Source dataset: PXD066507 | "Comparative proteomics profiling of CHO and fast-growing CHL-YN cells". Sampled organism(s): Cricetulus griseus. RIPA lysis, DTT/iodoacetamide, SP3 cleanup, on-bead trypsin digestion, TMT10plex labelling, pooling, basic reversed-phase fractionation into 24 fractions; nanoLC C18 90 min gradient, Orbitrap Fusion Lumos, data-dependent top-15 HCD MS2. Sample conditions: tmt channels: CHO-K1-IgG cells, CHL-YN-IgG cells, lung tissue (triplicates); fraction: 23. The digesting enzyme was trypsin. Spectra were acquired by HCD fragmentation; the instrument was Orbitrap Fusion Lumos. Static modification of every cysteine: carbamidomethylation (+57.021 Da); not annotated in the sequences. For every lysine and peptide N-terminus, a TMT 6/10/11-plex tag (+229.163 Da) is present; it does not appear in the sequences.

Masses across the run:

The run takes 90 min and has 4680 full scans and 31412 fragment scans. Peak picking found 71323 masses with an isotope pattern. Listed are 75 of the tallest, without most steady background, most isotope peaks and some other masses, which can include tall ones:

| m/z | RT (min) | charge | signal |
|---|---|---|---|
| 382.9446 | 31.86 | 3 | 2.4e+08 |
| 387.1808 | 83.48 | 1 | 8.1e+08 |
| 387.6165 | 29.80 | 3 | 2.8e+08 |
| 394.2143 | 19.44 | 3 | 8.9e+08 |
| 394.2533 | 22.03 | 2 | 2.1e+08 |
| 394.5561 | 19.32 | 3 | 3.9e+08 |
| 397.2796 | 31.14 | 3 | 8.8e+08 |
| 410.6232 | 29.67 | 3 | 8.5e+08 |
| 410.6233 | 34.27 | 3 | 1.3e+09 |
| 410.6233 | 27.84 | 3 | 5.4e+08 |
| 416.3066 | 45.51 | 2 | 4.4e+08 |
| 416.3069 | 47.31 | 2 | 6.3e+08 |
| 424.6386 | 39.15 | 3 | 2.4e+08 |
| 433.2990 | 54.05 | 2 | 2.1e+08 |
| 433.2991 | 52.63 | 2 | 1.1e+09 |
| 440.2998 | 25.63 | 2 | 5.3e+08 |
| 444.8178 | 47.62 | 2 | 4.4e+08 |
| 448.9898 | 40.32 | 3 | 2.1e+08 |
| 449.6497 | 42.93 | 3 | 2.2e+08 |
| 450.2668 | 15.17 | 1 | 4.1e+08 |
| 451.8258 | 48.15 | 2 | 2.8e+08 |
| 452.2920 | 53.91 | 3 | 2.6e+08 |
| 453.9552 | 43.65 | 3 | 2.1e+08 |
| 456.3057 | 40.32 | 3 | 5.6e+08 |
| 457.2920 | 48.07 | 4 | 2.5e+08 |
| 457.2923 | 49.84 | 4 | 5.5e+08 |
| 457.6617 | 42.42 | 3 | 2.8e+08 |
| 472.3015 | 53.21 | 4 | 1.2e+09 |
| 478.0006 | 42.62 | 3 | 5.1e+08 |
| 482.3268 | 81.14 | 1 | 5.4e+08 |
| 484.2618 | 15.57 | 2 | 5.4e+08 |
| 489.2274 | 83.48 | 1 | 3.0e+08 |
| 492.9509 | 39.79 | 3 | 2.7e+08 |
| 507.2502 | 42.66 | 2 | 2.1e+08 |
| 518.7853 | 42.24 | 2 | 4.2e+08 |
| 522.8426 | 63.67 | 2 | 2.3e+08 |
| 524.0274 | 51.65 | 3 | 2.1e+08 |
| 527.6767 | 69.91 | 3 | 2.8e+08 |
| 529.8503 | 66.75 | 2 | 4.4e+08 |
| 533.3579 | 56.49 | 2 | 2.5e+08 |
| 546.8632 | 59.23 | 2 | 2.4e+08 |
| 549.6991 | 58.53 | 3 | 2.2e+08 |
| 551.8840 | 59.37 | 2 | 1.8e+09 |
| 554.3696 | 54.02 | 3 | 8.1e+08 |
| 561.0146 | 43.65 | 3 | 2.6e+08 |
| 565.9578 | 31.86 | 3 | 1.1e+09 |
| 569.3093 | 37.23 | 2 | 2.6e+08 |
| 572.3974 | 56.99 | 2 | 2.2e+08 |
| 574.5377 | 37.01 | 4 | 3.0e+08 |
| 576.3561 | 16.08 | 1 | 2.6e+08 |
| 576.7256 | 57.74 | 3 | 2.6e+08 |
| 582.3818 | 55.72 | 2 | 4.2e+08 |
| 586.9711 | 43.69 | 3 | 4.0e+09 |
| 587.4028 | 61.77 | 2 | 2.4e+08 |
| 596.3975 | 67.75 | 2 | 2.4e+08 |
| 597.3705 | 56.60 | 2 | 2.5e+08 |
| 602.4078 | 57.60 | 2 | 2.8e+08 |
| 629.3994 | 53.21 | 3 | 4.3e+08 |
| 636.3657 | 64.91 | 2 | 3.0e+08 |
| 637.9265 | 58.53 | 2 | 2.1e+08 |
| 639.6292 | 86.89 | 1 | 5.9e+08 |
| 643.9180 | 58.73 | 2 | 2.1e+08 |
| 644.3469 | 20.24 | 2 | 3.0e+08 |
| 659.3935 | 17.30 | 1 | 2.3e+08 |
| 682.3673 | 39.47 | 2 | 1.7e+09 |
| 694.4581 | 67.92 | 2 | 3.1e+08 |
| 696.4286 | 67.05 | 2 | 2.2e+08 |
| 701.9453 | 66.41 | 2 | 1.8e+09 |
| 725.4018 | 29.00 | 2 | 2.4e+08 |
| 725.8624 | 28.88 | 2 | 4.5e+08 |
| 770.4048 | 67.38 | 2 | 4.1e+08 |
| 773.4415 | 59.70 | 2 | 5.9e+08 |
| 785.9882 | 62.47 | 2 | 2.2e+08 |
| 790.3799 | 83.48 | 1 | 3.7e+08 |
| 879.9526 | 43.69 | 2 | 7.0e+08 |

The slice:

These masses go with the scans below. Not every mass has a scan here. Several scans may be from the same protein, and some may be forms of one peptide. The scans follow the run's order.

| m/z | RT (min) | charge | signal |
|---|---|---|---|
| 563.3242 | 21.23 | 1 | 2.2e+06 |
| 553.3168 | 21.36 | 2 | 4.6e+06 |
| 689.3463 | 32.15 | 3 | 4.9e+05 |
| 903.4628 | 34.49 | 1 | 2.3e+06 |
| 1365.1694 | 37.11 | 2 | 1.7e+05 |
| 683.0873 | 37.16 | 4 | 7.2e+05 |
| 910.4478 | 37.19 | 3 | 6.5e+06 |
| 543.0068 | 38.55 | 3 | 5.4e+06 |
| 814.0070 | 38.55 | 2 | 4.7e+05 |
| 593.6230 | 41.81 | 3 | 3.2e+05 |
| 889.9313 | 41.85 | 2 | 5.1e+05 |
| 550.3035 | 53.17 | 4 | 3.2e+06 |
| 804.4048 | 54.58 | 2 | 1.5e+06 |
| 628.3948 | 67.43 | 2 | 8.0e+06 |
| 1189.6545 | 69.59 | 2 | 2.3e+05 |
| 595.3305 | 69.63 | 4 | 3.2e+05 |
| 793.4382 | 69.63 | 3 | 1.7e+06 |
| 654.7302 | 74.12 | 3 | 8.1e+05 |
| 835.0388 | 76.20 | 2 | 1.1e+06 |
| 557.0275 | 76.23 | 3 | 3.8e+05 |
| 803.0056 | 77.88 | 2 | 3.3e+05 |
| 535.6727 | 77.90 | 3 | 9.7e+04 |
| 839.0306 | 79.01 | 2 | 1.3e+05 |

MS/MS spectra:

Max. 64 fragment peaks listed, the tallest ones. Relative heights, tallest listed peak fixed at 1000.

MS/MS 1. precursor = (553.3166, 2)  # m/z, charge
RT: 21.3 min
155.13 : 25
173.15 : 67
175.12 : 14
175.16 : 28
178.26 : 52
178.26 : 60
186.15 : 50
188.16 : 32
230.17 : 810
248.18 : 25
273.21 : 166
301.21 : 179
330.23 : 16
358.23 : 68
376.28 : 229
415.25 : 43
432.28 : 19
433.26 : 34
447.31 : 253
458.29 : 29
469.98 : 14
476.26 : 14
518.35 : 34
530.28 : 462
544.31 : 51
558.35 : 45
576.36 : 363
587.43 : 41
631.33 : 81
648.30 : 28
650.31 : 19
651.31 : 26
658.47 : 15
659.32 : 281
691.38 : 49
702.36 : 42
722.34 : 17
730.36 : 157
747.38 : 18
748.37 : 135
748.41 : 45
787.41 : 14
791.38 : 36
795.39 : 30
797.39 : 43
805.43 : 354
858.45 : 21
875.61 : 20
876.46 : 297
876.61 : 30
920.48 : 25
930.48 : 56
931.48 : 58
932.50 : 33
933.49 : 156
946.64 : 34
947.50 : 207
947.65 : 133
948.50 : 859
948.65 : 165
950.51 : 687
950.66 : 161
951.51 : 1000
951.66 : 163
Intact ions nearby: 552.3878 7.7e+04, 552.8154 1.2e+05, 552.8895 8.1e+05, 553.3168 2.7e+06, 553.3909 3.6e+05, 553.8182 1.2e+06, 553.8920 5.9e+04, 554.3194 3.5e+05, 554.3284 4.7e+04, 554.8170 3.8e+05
Proposed sequence: AGGDEAK
P(correct): 99%
Alternative assignments: n/a
Matched peaks: 230.17 -> whole tag | 530.28 -> b4 | 576.36 -> y3 | 805.43 -> y6 | 659.32 -> b5 | 447.31 -> y2 | 376.28 -> y1 | 301.21 -> b1 | 273.21 -> a1 | 730.36 -> b6 | 631.33 -> a5 | 358.23 -> b2 | 544.31 -> p-H2O²⁺ | 691.38 -> y4 | 558.35 -> y3-H2O | 748.41 -> y5 | 415.25 -> b3 | 702.36 -> a6 | 330.23 -> a2 | 787.41 -> y6-H2O

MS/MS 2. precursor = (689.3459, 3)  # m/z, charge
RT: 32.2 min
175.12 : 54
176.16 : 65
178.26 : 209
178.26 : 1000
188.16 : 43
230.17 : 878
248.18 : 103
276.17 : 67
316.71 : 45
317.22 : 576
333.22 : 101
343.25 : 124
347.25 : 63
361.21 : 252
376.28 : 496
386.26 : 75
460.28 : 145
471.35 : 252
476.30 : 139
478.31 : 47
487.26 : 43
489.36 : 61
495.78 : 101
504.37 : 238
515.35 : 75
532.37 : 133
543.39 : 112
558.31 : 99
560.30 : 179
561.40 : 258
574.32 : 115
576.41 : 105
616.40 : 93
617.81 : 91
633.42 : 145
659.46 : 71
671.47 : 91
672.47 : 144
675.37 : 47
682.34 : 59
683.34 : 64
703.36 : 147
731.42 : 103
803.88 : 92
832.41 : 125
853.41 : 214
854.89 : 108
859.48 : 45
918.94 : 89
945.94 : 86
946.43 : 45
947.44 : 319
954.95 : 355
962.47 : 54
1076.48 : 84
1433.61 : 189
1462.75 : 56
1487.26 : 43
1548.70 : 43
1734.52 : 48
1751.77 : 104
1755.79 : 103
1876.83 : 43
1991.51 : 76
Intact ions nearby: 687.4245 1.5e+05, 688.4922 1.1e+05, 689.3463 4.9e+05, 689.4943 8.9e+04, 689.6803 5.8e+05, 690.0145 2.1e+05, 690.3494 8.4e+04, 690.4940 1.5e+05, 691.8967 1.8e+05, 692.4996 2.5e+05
Proposed sequence: MVNEEDENQDTRK
P(correct): 99%
Alternative assignments: n/a
Matched peaks: 230.17 -> whole tag | 317.22 -> y3²⁺ | 376.28 -> y1 | 947.44 -> b6 | 361.21 -> b1 | 853.41 -> y12²⁺ | 1433.61 -> b10 | 560.30 -> y7²⁺ | 703.36 -> b4 | 633.42 -> y3 | 460.28 -> b2 | 532.37 -> y2 | 832.41 -> b5 | 574.32 -> b3 | 731.42 -> y4-NH3 | 495.78 -> y6²⁺ | 333.22 -> a1 | 616.40 -> y3-NH3 | 803.88 -> y11²⁺ | 617.81 -> y8²⁺ | 1076.48 -> b7 | 515.35 -> y2-NH3 | 683.34 -> p-H2O³⁺ | 682.34 -> y9²⁺ | 675.37 -> a4 | 859.48 -> y5-NH3 | 487.26 -> y6-NH3²⁺

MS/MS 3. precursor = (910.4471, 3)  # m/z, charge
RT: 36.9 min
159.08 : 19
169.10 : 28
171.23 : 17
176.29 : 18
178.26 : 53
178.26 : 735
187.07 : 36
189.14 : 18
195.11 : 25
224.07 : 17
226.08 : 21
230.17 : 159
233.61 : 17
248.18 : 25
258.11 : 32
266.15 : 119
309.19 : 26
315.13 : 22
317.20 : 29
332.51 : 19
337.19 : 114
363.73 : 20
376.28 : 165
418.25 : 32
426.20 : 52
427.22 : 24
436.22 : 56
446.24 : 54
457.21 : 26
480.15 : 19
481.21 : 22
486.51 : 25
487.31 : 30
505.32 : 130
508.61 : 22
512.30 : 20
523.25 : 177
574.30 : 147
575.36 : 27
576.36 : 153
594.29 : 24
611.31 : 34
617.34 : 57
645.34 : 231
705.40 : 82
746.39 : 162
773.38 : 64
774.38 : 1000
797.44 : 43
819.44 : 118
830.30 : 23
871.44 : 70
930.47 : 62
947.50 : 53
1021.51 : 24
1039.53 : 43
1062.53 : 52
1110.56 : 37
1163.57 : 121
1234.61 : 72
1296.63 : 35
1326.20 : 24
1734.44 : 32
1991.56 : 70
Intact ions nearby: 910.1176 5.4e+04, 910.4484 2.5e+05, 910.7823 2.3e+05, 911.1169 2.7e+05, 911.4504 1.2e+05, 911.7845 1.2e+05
Proposed sequence: SEQAEPPAAADAQATDQNEAEK
P(correct): 99%
Alternative assignments: n/a
Matched peaks: 774.38 -> b5 | 645.34 -> b4 | 523.25 -> y7-NH3²⁺ | 376.28 -> y1 | 746.39 -> a5 | 230.17 -> whole tag | 576.36 -> y3 | 574.30 -> b3 | 505.32 -> y2 | 1163.57 -> y8 | 266.15 -> internal PPA | 819.44 -> y5 | 337.19 -> internal PPAA | 705.40 -> y4 | 1234.61 -> y9 | 871.44 -> b6 | 930.47 -> y6-NH3 | 617.34 -> a4 | 446.24 -> b2 | 947.50 -> y6 | 1062.53 -> y7 | 426.20 -> internal QAEP | 1039.53 -> b8 | 1110.56 -> b9 | 187.07 -> internal AD | 1296.63 -> b11 | 418.25 -> a2 | 258.11 -> internal EQ | 487.31 -> y2-H2O | 317.20 -> b1 | 169.10 -> internal PA | 195.11 -> internal PP | 1021.51 -> b8-H2O | 315.13 -> internal DAQ | 159.08 -> internal AD-CO

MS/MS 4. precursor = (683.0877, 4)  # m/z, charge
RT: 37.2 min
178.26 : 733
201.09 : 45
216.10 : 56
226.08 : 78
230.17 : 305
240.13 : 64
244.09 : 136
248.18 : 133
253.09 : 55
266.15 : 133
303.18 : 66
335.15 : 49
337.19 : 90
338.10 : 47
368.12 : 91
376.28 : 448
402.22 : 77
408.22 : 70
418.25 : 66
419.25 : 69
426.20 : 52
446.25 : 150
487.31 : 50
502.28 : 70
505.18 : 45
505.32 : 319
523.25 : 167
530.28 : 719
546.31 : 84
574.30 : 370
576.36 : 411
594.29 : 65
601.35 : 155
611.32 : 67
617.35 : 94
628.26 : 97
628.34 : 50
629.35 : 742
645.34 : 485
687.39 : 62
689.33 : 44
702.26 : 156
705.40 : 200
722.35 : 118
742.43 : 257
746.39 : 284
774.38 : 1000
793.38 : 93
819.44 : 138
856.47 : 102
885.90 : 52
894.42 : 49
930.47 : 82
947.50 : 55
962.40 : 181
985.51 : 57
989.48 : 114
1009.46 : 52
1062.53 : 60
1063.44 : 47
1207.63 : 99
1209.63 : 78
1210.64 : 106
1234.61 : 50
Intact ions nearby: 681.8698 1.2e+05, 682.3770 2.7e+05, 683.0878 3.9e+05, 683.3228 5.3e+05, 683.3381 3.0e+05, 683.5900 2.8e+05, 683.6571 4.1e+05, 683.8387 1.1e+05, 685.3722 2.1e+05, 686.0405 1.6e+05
The same neutral mass as scan 3, at another charge and at about the same time. The peaks in common include scan 3's y1, y2, y3, y4, y5, y6, y7 and y9.
Proposed sequence: SEQAEPPAAADAQATDQNEAEK
P(correct): 99%
Alternative assignments: n/a
Matched peaks: 774.38 -> b5 | 645.34 -> b4 | 376.28 -> y1 | 576.36 -> y3 | 574.30 -> b3 | 505.32 -> y2 | 230.17 -> whole tag | 746.39 -> a5 | 705.40 -> y4 | 523.25 -> y7-NH3²⁺ | 446.25 -> b2 | 819.44 -> y5 | 266.15 -> internal PPA | 617.35 -> a4 | 337.19 -> internal PPAA | 546.31 -> a3 | 930.47 -> y6-NH3 | 408.22 -> internal PPAAA | 418.25 -> a2 | 240.13 -> internal PAA | 687.39 -> y4-H2O | 1062.53 -> y7 | 947.50 -> y6 | 426.20 -> internal QAEP | 487.31 -> y2-H2O | 1234.61 -> y9

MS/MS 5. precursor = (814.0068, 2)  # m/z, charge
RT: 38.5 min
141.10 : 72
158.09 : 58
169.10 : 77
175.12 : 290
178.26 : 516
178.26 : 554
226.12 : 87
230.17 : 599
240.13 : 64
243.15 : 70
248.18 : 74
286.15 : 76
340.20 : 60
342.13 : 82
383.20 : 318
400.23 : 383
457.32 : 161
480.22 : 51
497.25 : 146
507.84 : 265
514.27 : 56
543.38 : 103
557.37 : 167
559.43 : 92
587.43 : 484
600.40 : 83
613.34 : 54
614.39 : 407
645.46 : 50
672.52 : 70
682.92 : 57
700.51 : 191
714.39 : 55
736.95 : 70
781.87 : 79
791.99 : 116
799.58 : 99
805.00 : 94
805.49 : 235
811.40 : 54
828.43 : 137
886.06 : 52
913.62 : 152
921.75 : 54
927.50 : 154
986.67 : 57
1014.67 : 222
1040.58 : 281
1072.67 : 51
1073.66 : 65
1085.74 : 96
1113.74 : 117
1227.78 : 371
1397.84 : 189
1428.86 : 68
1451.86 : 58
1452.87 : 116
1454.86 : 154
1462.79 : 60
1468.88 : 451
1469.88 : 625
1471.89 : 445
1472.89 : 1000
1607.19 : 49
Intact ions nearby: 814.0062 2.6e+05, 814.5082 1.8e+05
Proposed sequence: KLVNTVNPGAR
P(correct): 99%
Alternative assignments: n/a
Matched peaks: 230.17 -> whole tag | 587.43 -> b1 | 614.39 -> b7²⁺ | 400.23 -> y4 | 1227.78 -> b7 | 383.20 -> y4-NH3 | 175.12 -> y1 | 1040.58 -> y10 | 507.84 -> b5²⁺ | 805.49 -> p-NH3²⁺ | 1014.67 -> b5 | 700.51 -> b2 | 557.37 -> b6²⁺ | 927.50 -> y9 | 913.62 -> b4 | 497.25 -> y5-NH3 | 828.43 -> y8 | 1113.74 -> b6 | 799.58 -> b3 | 1085.74 -> a6 | 805.00 -> p-H2O²⁺ | 559.43 -> a1 | 226.12 -> internal PGA | 286.15 -> y3-NH3 | 672.52 -> a2 | 158.09 -> y1-NH3 | 682.92 -> b9-NH3²⁺ | 986.67 -> a5 | 514.27 -> y5 | 714.39 -> y7 | 811.40 -> y8-NH3 | 613.34 -> y6

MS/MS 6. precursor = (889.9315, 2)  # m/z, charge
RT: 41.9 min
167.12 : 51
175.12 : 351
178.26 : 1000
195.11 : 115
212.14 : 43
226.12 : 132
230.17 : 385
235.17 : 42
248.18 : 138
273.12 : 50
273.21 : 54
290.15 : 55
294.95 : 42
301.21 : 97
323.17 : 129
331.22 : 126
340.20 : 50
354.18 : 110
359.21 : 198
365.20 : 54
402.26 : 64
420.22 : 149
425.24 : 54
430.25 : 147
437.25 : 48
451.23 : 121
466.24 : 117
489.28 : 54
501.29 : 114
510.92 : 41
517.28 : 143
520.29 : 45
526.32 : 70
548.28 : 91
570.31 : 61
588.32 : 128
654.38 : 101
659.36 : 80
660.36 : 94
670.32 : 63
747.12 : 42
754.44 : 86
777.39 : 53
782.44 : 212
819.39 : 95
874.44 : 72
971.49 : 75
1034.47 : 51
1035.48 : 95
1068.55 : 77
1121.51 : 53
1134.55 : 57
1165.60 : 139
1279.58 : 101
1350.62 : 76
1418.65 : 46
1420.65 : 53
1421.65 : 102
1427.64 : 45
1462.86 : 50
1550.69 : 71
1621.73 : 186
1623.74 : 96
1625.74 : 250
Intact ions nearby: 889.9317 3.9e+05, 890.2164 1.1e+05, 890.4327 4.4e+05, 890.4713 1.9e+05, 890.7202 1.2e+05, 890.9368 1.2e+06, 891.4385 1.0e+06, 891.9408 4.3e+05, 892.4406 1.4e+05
Proposed sequence: EAASACSQVENLDR
P(correct): 99%
Alternative assignments: n/a
Matched peaks: 230.17 -> whole tag | 175.12 -> y1 | 359.21 -> b1 | 430.25 -> b2 | 517.28 -> y4 | 588.32 -> b4 | 331.22 -> a1 | 501.29 -> b3 | 819.39 -> b6 | 659.36 -> b5 | 402.26 -> a2 | 570.31 -> b4-H2O | 290.15 -> y2 | 1420.65 -> y13 | 1034.47 -> b8 | 273.12 -> y2-NH3

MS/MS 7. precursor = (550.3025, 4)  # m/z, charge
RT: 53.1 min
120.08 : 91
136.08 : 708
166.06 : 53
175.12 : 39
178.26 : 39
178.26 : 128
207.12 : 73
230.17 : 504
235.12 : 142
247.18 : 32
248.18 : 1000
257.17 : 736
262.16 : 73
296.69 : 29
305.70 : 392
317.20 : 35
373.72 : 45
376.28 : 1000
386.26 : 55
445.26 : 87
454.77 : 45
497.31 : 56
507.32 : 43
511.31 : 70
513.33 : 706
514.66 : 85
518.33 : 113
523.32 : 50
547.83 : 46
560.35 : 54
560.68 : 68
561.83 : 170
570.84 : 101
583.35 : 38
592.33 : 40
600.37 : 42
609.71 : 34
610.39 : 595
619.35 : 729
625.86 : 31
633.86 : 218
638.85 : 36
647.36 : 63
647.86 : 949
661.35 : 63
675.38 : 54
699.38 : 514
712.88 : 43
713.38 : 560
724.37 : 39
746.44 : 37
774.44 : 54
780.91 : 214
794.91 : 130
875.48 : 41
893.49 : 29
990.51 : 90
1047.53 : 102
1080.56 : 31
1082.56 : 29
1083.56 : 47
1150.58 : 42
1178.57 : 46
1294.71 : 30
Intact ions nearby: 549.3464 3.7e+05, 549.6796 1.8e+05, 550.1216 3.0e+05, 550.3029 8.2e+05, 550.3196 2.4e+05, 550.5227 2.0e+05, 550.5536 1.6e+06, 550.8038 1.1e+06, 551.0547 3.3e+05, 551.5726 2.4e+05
Proposed sequence: unassigned

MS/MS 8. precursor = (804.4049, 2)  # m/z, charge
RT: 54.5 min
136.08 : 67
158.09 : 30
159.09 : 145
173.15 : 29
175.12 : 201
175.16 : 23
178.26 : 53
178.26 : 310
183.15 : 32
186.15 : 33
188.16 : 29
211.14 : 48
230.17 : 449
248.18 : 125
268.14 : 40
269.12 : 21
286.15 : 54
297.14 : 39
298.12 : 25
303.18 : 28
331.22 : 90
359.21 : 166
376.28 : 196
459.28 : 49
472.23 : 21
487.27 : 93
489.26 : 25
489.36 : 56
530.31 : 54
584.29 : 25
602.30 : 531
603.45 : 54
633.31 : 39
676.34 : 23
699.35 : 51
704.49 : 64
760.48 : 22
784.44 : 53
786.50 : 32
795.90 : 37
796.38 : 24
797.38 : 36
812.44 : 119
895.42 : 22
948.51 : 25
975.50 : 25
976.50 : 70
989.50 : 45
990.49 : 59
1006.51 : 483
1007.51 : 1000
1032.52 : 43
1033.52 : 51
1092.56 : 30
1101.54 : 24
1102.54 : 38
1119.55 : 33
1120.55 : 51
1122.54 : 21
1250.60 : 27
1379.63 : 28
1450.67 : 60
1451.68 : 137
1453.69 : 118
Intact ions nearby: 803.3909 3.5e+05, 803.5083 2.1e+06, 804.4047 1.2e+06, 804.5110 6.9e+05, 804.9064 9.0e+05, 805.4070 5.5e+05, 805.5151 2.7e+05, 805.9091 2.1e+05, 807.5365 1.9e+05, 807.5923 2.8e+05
Proposed sequence: EQDPLYGSWQR
P(correct): 99%
Alternative assignments: n/a
Matched peaks: 602.30 -> b3 | 1006.51 -> y8 | 230.17 -> whole tag | 175.12 -> y1 | 359.21 -> b1 | 159.09 -> immonium W | 812.44 -> b5 | 487.27 -> b2 | 331.22 -> a1 | 136.08 -> immonium Y | 286.15 -> y2-NH3 | 784.44 -> a5 | 1033.52 -> b7 iso1 | 699.35 -> b4 | 459.28 -> a2 | 211.14 -> internal PL | 1032.52 -> b7 | 633.31 -> y5 | 1119.55 -> b8 | 183.15 -> internal PL-CO | 158.09 -> y1-NH3 | 303.18 -> y2 | 489.26 -> y3 | 975.50 -> b6 | 584.29 -> b3-H2O | 796.38 -> y6 | 1101.54 -> b8-H2O | 472.23 -> y3-NH3

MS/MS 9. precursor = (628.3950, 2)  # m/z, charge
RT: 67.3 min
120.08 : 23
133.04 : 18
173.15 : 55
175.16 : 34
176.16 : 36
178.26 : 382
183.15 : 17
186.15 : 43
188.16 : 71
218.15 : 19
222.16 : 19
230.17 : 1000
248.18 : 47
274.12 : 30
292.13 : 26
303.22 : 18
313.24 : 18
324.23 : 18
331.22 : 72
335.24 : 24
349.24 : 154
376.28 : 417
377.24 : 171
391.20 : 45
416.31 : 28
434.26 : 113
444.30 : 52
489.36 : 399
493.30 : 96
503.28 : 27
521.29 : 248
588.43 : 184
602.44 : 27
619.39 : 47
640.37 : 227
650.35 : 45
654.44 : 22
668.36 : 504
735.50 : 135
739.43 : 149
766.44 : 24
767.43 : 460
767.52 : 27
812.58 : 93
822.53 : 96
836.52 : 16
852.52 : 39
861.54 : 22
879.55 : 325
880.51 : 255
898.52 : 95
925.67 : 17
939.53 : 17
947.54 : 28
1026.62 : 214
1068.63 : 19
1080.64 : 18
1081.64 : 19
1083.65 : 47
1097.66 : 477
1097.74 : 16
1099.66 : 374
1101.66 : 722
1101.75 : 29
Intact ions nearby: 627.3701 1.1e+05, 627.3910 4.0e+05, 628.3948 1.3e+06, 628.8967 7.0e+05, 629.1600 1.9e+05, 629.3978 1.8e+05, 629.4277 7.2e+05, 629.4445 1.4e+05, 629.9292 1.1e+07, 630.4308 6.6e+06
Proposed sequence: FGSFVLK
P(correct): 99%
Alternative assignments: n/a
Matched peaks: 230.17 -> whole tag | 668.36 -> b4 | 767.43 -> b5 | 376.28 -> y1 | 489.36 -> y2 | 879.55 -> y6 | 880.51 -> b6 | 521.29 -> b3 | 640.37 -> a4 | 588.43 -> y3 | 377.24 -> b1 | 349.24 -> a1 | 739.43 -> a5 | 735.50 -> y4 | 434.26 -> b2 | 493.30 -> a3 | 822.53 -> y5 | 619.39 -> p-H2O²⁺ | 391.20 -> internal GSFV | 650.35 -> b4-H2O | 852.52 -> a6 | 274.12 -> internal GSF-H2O | 503.28 -> b3-H2O | 292.13 -> internal GSF | 120.08 -> immonium F | 861.54 -> y6-H2O

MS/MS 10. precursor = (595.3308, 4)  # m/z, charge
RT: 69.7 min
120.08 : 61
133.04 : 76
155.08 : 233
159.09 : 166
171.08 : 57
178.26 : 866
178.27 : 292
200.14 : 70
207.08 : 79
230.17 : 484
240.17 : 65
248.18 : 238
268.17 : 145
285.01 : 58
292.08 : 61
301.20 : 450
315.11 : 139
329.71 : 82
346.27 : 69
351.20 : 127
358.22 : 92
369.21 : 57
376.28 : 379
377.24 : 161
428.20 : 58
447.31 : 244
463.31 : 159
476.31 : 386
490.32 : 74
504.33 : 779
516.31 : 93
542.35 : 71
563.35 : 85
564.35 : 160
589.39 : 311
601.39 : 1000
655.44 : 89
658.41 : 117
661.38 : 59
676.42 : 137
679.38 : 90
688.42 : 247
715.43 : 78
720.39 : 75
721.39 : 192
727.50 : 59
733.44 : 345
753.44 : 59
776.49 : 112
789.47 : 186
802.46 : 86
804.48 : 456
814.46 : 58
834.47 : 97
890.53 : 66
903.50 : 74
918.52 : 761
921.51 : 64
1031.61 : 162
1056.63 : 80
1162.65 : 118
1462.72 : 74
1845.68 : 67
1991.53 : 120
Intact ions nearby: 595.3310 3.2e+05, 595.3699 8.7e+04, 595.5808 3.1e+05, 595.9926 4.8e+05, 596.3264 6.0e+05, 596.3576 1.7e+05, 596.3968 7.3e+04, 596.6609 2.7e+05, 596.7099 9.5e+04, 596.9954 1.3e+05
Proposed sequence: FVLSGANIMCPGLTSPGAK
P(correct): 99%
Alternative assignments: n/a
Matched peaks: 601.39 -> y4 | 504.33 -> y3 | 918.52 -> b7 | 230.17 -> whole tag | 804.48 -> b6 | 301.20 -> y4²⁺ | 476.31 -> b2 | 376.28 -> y1 | 733.44 -> b5 | 589.39 -> b3 | 688.42 -> y5 | 447.31 -> y2 | 155.08 -> internal PG | 789.47 -> y6 | 1031.61 -> b8 | 377.24 -> b1 | 268.17 -> internal PGL | 315.11 -> internal CPG | 676.42 -> b4 | 1162.65 -> b9 | 658.41 -> b4-H2O | 776.49 -> a6 | 1056.63 -> y9 | 715.43 -> b5-H2O | 133.04 -> immonium C(cam) | 890.53 -> a7 | 120.08 -> immonium F | 292.08 -> internal MC | 428.20 -> internal CPGL | 369.21 -> internal PGLT
Likely co-fragmented peptide: MFVGGLSWDTSK, charge 3, m/z 595.99; its peaks: 463.31 -> y2 | 564.35 -> y3 | 679.38 -> y4 | 721.39 -> b5 | 834.47 -> b6 | 921.51 -> b7

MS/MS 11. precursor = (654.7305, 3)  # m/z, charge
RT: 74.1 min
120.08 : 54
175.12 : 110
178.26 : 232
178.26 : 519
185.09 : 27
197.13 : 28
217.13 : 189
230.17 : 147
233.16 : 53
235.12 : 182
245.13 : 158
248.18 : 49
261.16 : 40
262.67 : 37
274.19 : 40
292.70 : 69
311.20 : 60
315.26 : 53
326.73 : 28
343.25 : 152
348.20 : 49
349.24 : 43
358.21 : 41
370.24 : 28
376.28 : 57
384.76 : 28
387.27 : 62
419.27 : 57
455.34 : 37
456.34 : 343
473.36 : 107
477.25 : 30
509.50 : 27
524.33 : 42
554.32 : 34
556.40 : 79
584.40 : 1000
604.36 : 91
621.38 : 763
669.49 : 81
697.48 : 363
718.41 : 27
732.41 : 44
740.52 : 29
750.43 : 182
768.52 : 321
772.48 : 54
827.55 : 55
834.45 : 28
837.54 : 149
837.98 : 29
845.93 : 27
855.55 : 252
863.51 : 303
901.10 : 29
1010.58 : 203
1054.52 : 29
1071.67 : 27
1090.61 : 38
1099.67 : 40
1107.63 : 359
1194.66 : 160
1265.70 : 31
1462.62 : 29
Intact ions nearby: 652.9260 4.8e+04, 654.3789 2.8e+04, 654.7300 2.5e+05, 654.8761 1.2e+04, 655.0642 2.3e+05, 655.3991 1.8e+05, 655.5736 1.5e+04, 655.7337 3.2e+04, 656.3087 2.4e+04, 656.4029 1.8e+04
Proposed sequence: LLQIASPFLEPHLVR
P(correct): 99%
Alternative assignments: n/a
Matched peaks: 584.40 -> b3 | 621.38 -> y5 | 697.48 -> b4 | 1107.63 -> y9 | 456.34 -> b2 | 768.52 -> b5 | 863.51 -> y7 | 855.55 -> b6 | 1010.58 -> y8 | 217.13 -> internal PF-CO | 235.12 -> internal PH | 750.43 -> y6 | 1194.66 -> y10 | 245.13 -> internal PF | 343.25 -> b1 | 837.54 -> b6-H2O | 230.17 -> whole tag | 175.12 -> y1 | 604.36 -> y5-NH3 | 669.49 -> a4 | 556.40 -> a3 | 387.27 -> y3 | 311.20 -> y5²⁺ | 827.55 -> a6 | 120.08 -> immonium F | 233.16 -> internal FL-CO | 315.26 -> a1 | 348.20 -> internal PHL | 732.41 -> y6-H2O | 524.33 -> y4 | 358.21 -> internal PFL | 261.16 -> internal FL | 1099.67 -> b8 | 274.19 -> y2 | 1090.61 -> y9-NH3 | 262.67 -> y4²⁺ | 554.32 -> y9²⁺ | 1265.70 -> y11 | 477.25 -> internal LEPH | 740.52 -> a5 | 370.24 -> y3-NH3 | 185.09 -> internal SP | 1071.67 -> a8

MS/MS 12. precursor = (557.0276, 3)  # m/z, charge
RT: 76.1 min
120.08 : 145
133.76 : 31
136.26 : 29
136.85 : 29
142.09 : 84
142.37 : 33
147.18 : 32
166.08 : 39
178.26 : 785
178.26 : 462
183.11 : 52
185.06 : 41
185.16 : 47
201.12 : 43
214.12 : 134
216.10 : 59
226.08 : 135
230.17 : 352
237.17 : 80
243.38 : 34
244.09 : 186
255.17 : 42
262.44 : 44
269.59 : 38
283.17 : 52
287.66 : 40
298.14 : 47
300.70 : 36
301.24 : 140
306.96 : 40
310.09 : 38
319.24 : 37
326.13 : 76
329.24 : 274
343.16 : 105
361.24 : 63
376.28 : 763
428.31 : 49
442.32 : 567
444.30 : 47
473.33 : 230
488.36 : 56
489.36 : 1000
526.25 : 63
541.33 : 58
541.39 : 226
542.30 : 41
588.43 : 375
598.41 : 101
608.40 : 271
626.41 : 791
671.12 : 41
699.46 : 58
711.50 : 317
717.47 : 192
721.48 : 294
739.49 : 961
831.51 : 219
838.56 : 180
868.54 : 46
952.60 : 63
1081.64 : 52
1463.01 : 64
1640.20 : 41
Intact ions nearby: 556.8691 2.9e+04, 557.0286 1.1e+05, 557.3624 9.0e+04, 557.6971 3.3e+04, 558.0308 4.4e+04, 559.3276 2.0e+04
Proposed sequence: VLPSIVNEVLK
P(correct): 99%
Alternative assignments: n/a
Matched peaks: 489.36 -> y2 | 739.49 -> b5 | 626.41 -> b4 | 376.28 -> y1 | 442.32 -> b2 | 588.43 -> y3 | 230.17 -> whole tag | 711.50 -> a5 | 721.48 -> b5-H2O | 329.24 -> b1 | 608.40 -> b4-H2O | 831.51 -> y5 | 717.47 -> y4 | 244.09 -> internal NE | 838.56 -> b6 | 301.24 -> a1 | 226.08 -> internal NE-H2O | 214.12 -> internal VN | 343.16 -> internal VNE | 598.41 -> a4 | 952.60 -> b7 | 216.10 -> internal NE-CO | 699.46 -> y4-H2O | 183.11 -> internal SI-H2O | 1081.64 -> b8 | 201.12 -> internal SI

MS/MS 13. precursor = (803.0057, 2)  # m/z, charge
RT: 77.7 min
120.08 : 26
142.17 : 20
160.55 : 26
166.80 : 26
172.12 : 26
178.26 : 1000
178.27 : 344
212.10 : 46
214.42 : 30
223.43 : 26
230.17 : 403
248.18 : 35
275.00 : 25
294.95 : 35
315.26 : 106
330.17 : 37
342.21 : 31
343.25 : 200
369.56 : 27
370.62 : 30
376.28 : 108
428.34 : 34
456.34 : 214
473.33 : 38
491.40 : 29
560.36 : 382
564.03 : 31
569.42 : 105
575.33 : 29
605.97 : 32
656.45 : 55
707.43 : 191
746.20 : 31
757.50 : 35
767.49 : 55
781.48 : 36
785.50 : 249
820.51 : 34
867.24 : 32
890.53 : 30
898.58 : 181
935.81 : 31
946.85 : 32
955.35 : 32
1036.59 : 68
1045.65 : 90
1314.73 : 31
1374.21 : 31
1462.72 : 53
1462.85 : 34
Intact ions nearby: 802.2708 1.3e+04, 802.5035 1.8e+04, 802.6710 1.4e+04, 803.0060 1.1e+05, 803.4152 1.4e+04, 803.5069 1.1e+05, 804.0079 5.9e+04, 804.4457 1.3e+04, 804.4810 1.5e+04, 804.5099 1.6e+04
Proposed sequence: LLLSEIFPSK
P(correct): 99%
Alternative assignments: n/a
Matched peaks: 230.17 -> whole tag | 560.36 -> y3 | 785.50 -> b5 | 456.34 -> b2 | 343.25 -> b1 | 707.43 -> y4 | 898.58 -> b6 | 376.28 -> y1 | 315.26 -> a1 | 569.42 -> b3 | 1045.65 -> b7 | 1036.59 -> y7 | 767.49 -> b5-H2O | 656.45 -> b4 | 330.17 -> internal LSE | 757.50 -> a5 | 428.34 -> a2 | 820.51 -> y5 | 575.33 -> y8²⁺ | 120.08 -> immonium F

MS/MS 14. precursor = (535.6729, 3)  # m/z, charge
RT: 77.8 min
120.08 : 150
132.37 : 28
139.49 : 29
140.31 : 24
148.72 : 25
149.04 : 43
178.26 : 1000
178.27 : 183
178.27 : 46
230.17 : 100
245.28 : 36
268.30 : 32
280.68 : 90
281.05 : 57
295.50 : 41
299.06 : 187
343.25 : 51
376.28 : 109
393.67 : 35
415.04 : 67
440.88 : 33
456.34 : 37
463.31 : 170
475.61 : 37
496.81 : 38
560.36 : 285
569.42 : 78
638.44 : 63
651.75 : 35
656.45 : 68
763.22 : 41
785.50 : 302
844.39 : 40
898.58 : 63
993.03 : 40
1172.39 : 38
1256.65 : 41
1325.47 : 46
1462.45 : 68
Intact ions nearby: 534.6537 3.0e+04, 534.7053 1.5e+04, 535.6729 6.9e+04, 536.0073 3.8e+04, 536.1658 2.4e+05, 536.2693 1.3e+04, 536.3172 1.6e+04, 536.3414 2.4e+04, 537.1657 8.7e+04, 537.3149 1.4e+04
Same neutral mass as scan 13, in a different charge state and at about the same time. Shared peaks include that scan's b1, b2, b3, b4, b5, b6, y1 and y3.
Proposed sequence: LLLSEIFPSK
P(correct): 99%
Alternative assignments: n/a
Matched peaks: 785.50 -> b5 | 560.36 -> y3 | 463.31 -> y2 | 120.08 -> immonium F | 376.28 -> y1 | 230.17 -> whole tag | 280.68 -> y3²⁺ | 569.42 -> b3 | 656.45 -> b4 | 638.44 -> b4-H2O | 898.58 -> b6 | 343.25 -> b1 | 456.34 -> b2

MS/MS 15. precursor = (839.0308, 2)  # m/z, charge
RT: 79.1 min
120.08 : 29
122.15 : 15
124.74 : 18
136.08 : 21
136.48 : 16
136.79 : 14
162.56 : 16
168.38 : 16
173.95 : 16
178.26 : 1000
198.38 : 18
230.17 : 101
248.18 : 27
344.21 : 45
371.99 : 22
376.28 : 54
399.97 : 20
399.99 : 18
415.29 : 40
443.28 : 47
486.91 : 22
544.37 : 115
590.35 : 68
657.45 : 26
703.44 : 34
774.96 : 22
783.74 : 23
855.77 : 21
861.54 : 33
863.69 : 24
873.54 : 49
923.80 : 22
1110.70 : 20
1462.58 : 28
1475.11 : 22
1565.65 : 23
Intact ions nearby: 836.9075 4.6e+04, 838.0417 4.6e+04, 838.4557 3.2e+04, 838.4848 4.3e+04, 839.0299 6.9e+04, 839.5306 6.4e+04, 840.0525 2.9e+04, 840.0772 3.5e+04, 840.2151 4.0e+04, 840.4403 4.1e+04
Proposed sequence: NVFLLGFIPAK
P(correct): 99%
Alternative assignments: n/a
Matched peaks: 544.37 -> y3 | 230.17 -> whole tag | 590.35 -> b3 | 376.28 -> y1 | 873.54 -> b6 | 443.28 -> b2 | 344.21 -> b1 | 415.29 -> a2 | 703.44 -> b4 | 861.54 -> y6 | 120.08 -> immonium F | 657.45 -> y4

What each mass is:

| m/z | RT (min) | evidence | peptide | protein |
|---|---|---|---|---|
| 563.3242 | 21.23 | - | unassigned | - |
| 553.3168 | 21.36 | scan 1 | AGGDEAK | Slc9a3r1 |
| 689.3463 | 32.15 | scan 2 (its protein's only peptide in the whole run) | MVNEEDENQDTRK | Nexilin (A0A8C2MNA9) (rests on one peptide) |
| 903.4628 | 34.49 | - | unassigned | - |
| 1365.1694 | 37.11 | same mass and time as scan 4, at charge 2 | SEQAEPPAAADAQATDQNEAEK | Slc9a3r1 |
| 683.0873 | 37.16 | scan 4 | SEQAEPPAAADAQATDQNEAEK | Slc9a3r1 |
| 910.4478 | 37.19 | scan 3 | SEQAEPPAAADAQATDQNEAEK | Slc9a3r1 |
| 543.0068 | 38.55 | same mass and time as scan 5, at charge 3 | KLVNTVNPGAR | Upf1 |
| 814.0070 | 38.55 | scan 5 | KLVNTVNPGAR | Upf1 |
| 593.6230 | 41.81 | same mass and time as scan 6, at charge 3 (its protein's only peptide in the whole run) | EAASACSQVENLDR | Lrwd1 (rests on one peptide) |
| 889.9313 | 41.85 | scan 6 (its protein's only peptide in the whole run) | EAASACSQVENLDR | Lrwd1 (rests on one peptide) |
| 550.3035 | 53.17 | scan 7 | unassigned | - |
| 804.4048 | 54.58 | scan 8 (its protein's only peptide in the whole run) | EQDPLYGSWQR | Mfsd10 (rests on one peptide) |
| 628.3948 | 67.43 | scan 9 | FGSFVLK | Umps |
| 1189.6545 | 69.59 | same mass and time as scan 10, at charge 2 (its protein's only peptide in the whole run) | FVLSGANIMCPGLTSPGAK | Mcts1 (rests on one peptide) |
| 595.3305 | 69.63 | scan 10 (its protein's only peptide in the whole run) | FVLSGANIMCPGLTSPGAK | Mcts1 (rests on one peptide) |
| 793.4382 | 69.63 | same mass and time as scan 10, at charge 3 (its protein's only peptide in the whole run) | FVLSGANIMCPGLTSPGAK | Mcts1 (rests on one peptide) |
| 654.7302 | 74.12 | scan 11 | LLQIASPFLEPHLVR | Nup155 |
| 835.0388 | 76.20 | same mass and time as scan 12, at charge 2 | VLPSIVNEVLK | Phb2 |
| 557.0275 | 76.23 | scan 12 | VLPSIVNEVLK | Phb2 |
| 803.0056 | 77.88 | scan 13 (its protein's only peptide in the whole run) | LLLSEIFPSK | DPH1 (rests on one peptide) |
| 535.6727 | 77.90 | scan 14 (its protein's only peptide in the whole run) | LLLSEIFPSK | DPH1 (rests on one peptide) |
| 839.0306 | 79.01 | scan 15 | NVFLLGFIPAK | Upf1 |

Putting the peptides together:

- Scans 1, 3 and 4: 2 peptides of Na(+)/H(+) exchange regulatory cofactor NHE-RF (Slc9a3r1, G3GTH2). These scans cover residues 116-137 and 216-222 of its 354 residues.
- Scans 5 and 15: 2 peptides of Regulator of nonsense transcripts 1 (Upf1, A0A9J7F8A5). These scans cover residues 185-195 and 931-941 of its 1131 residues.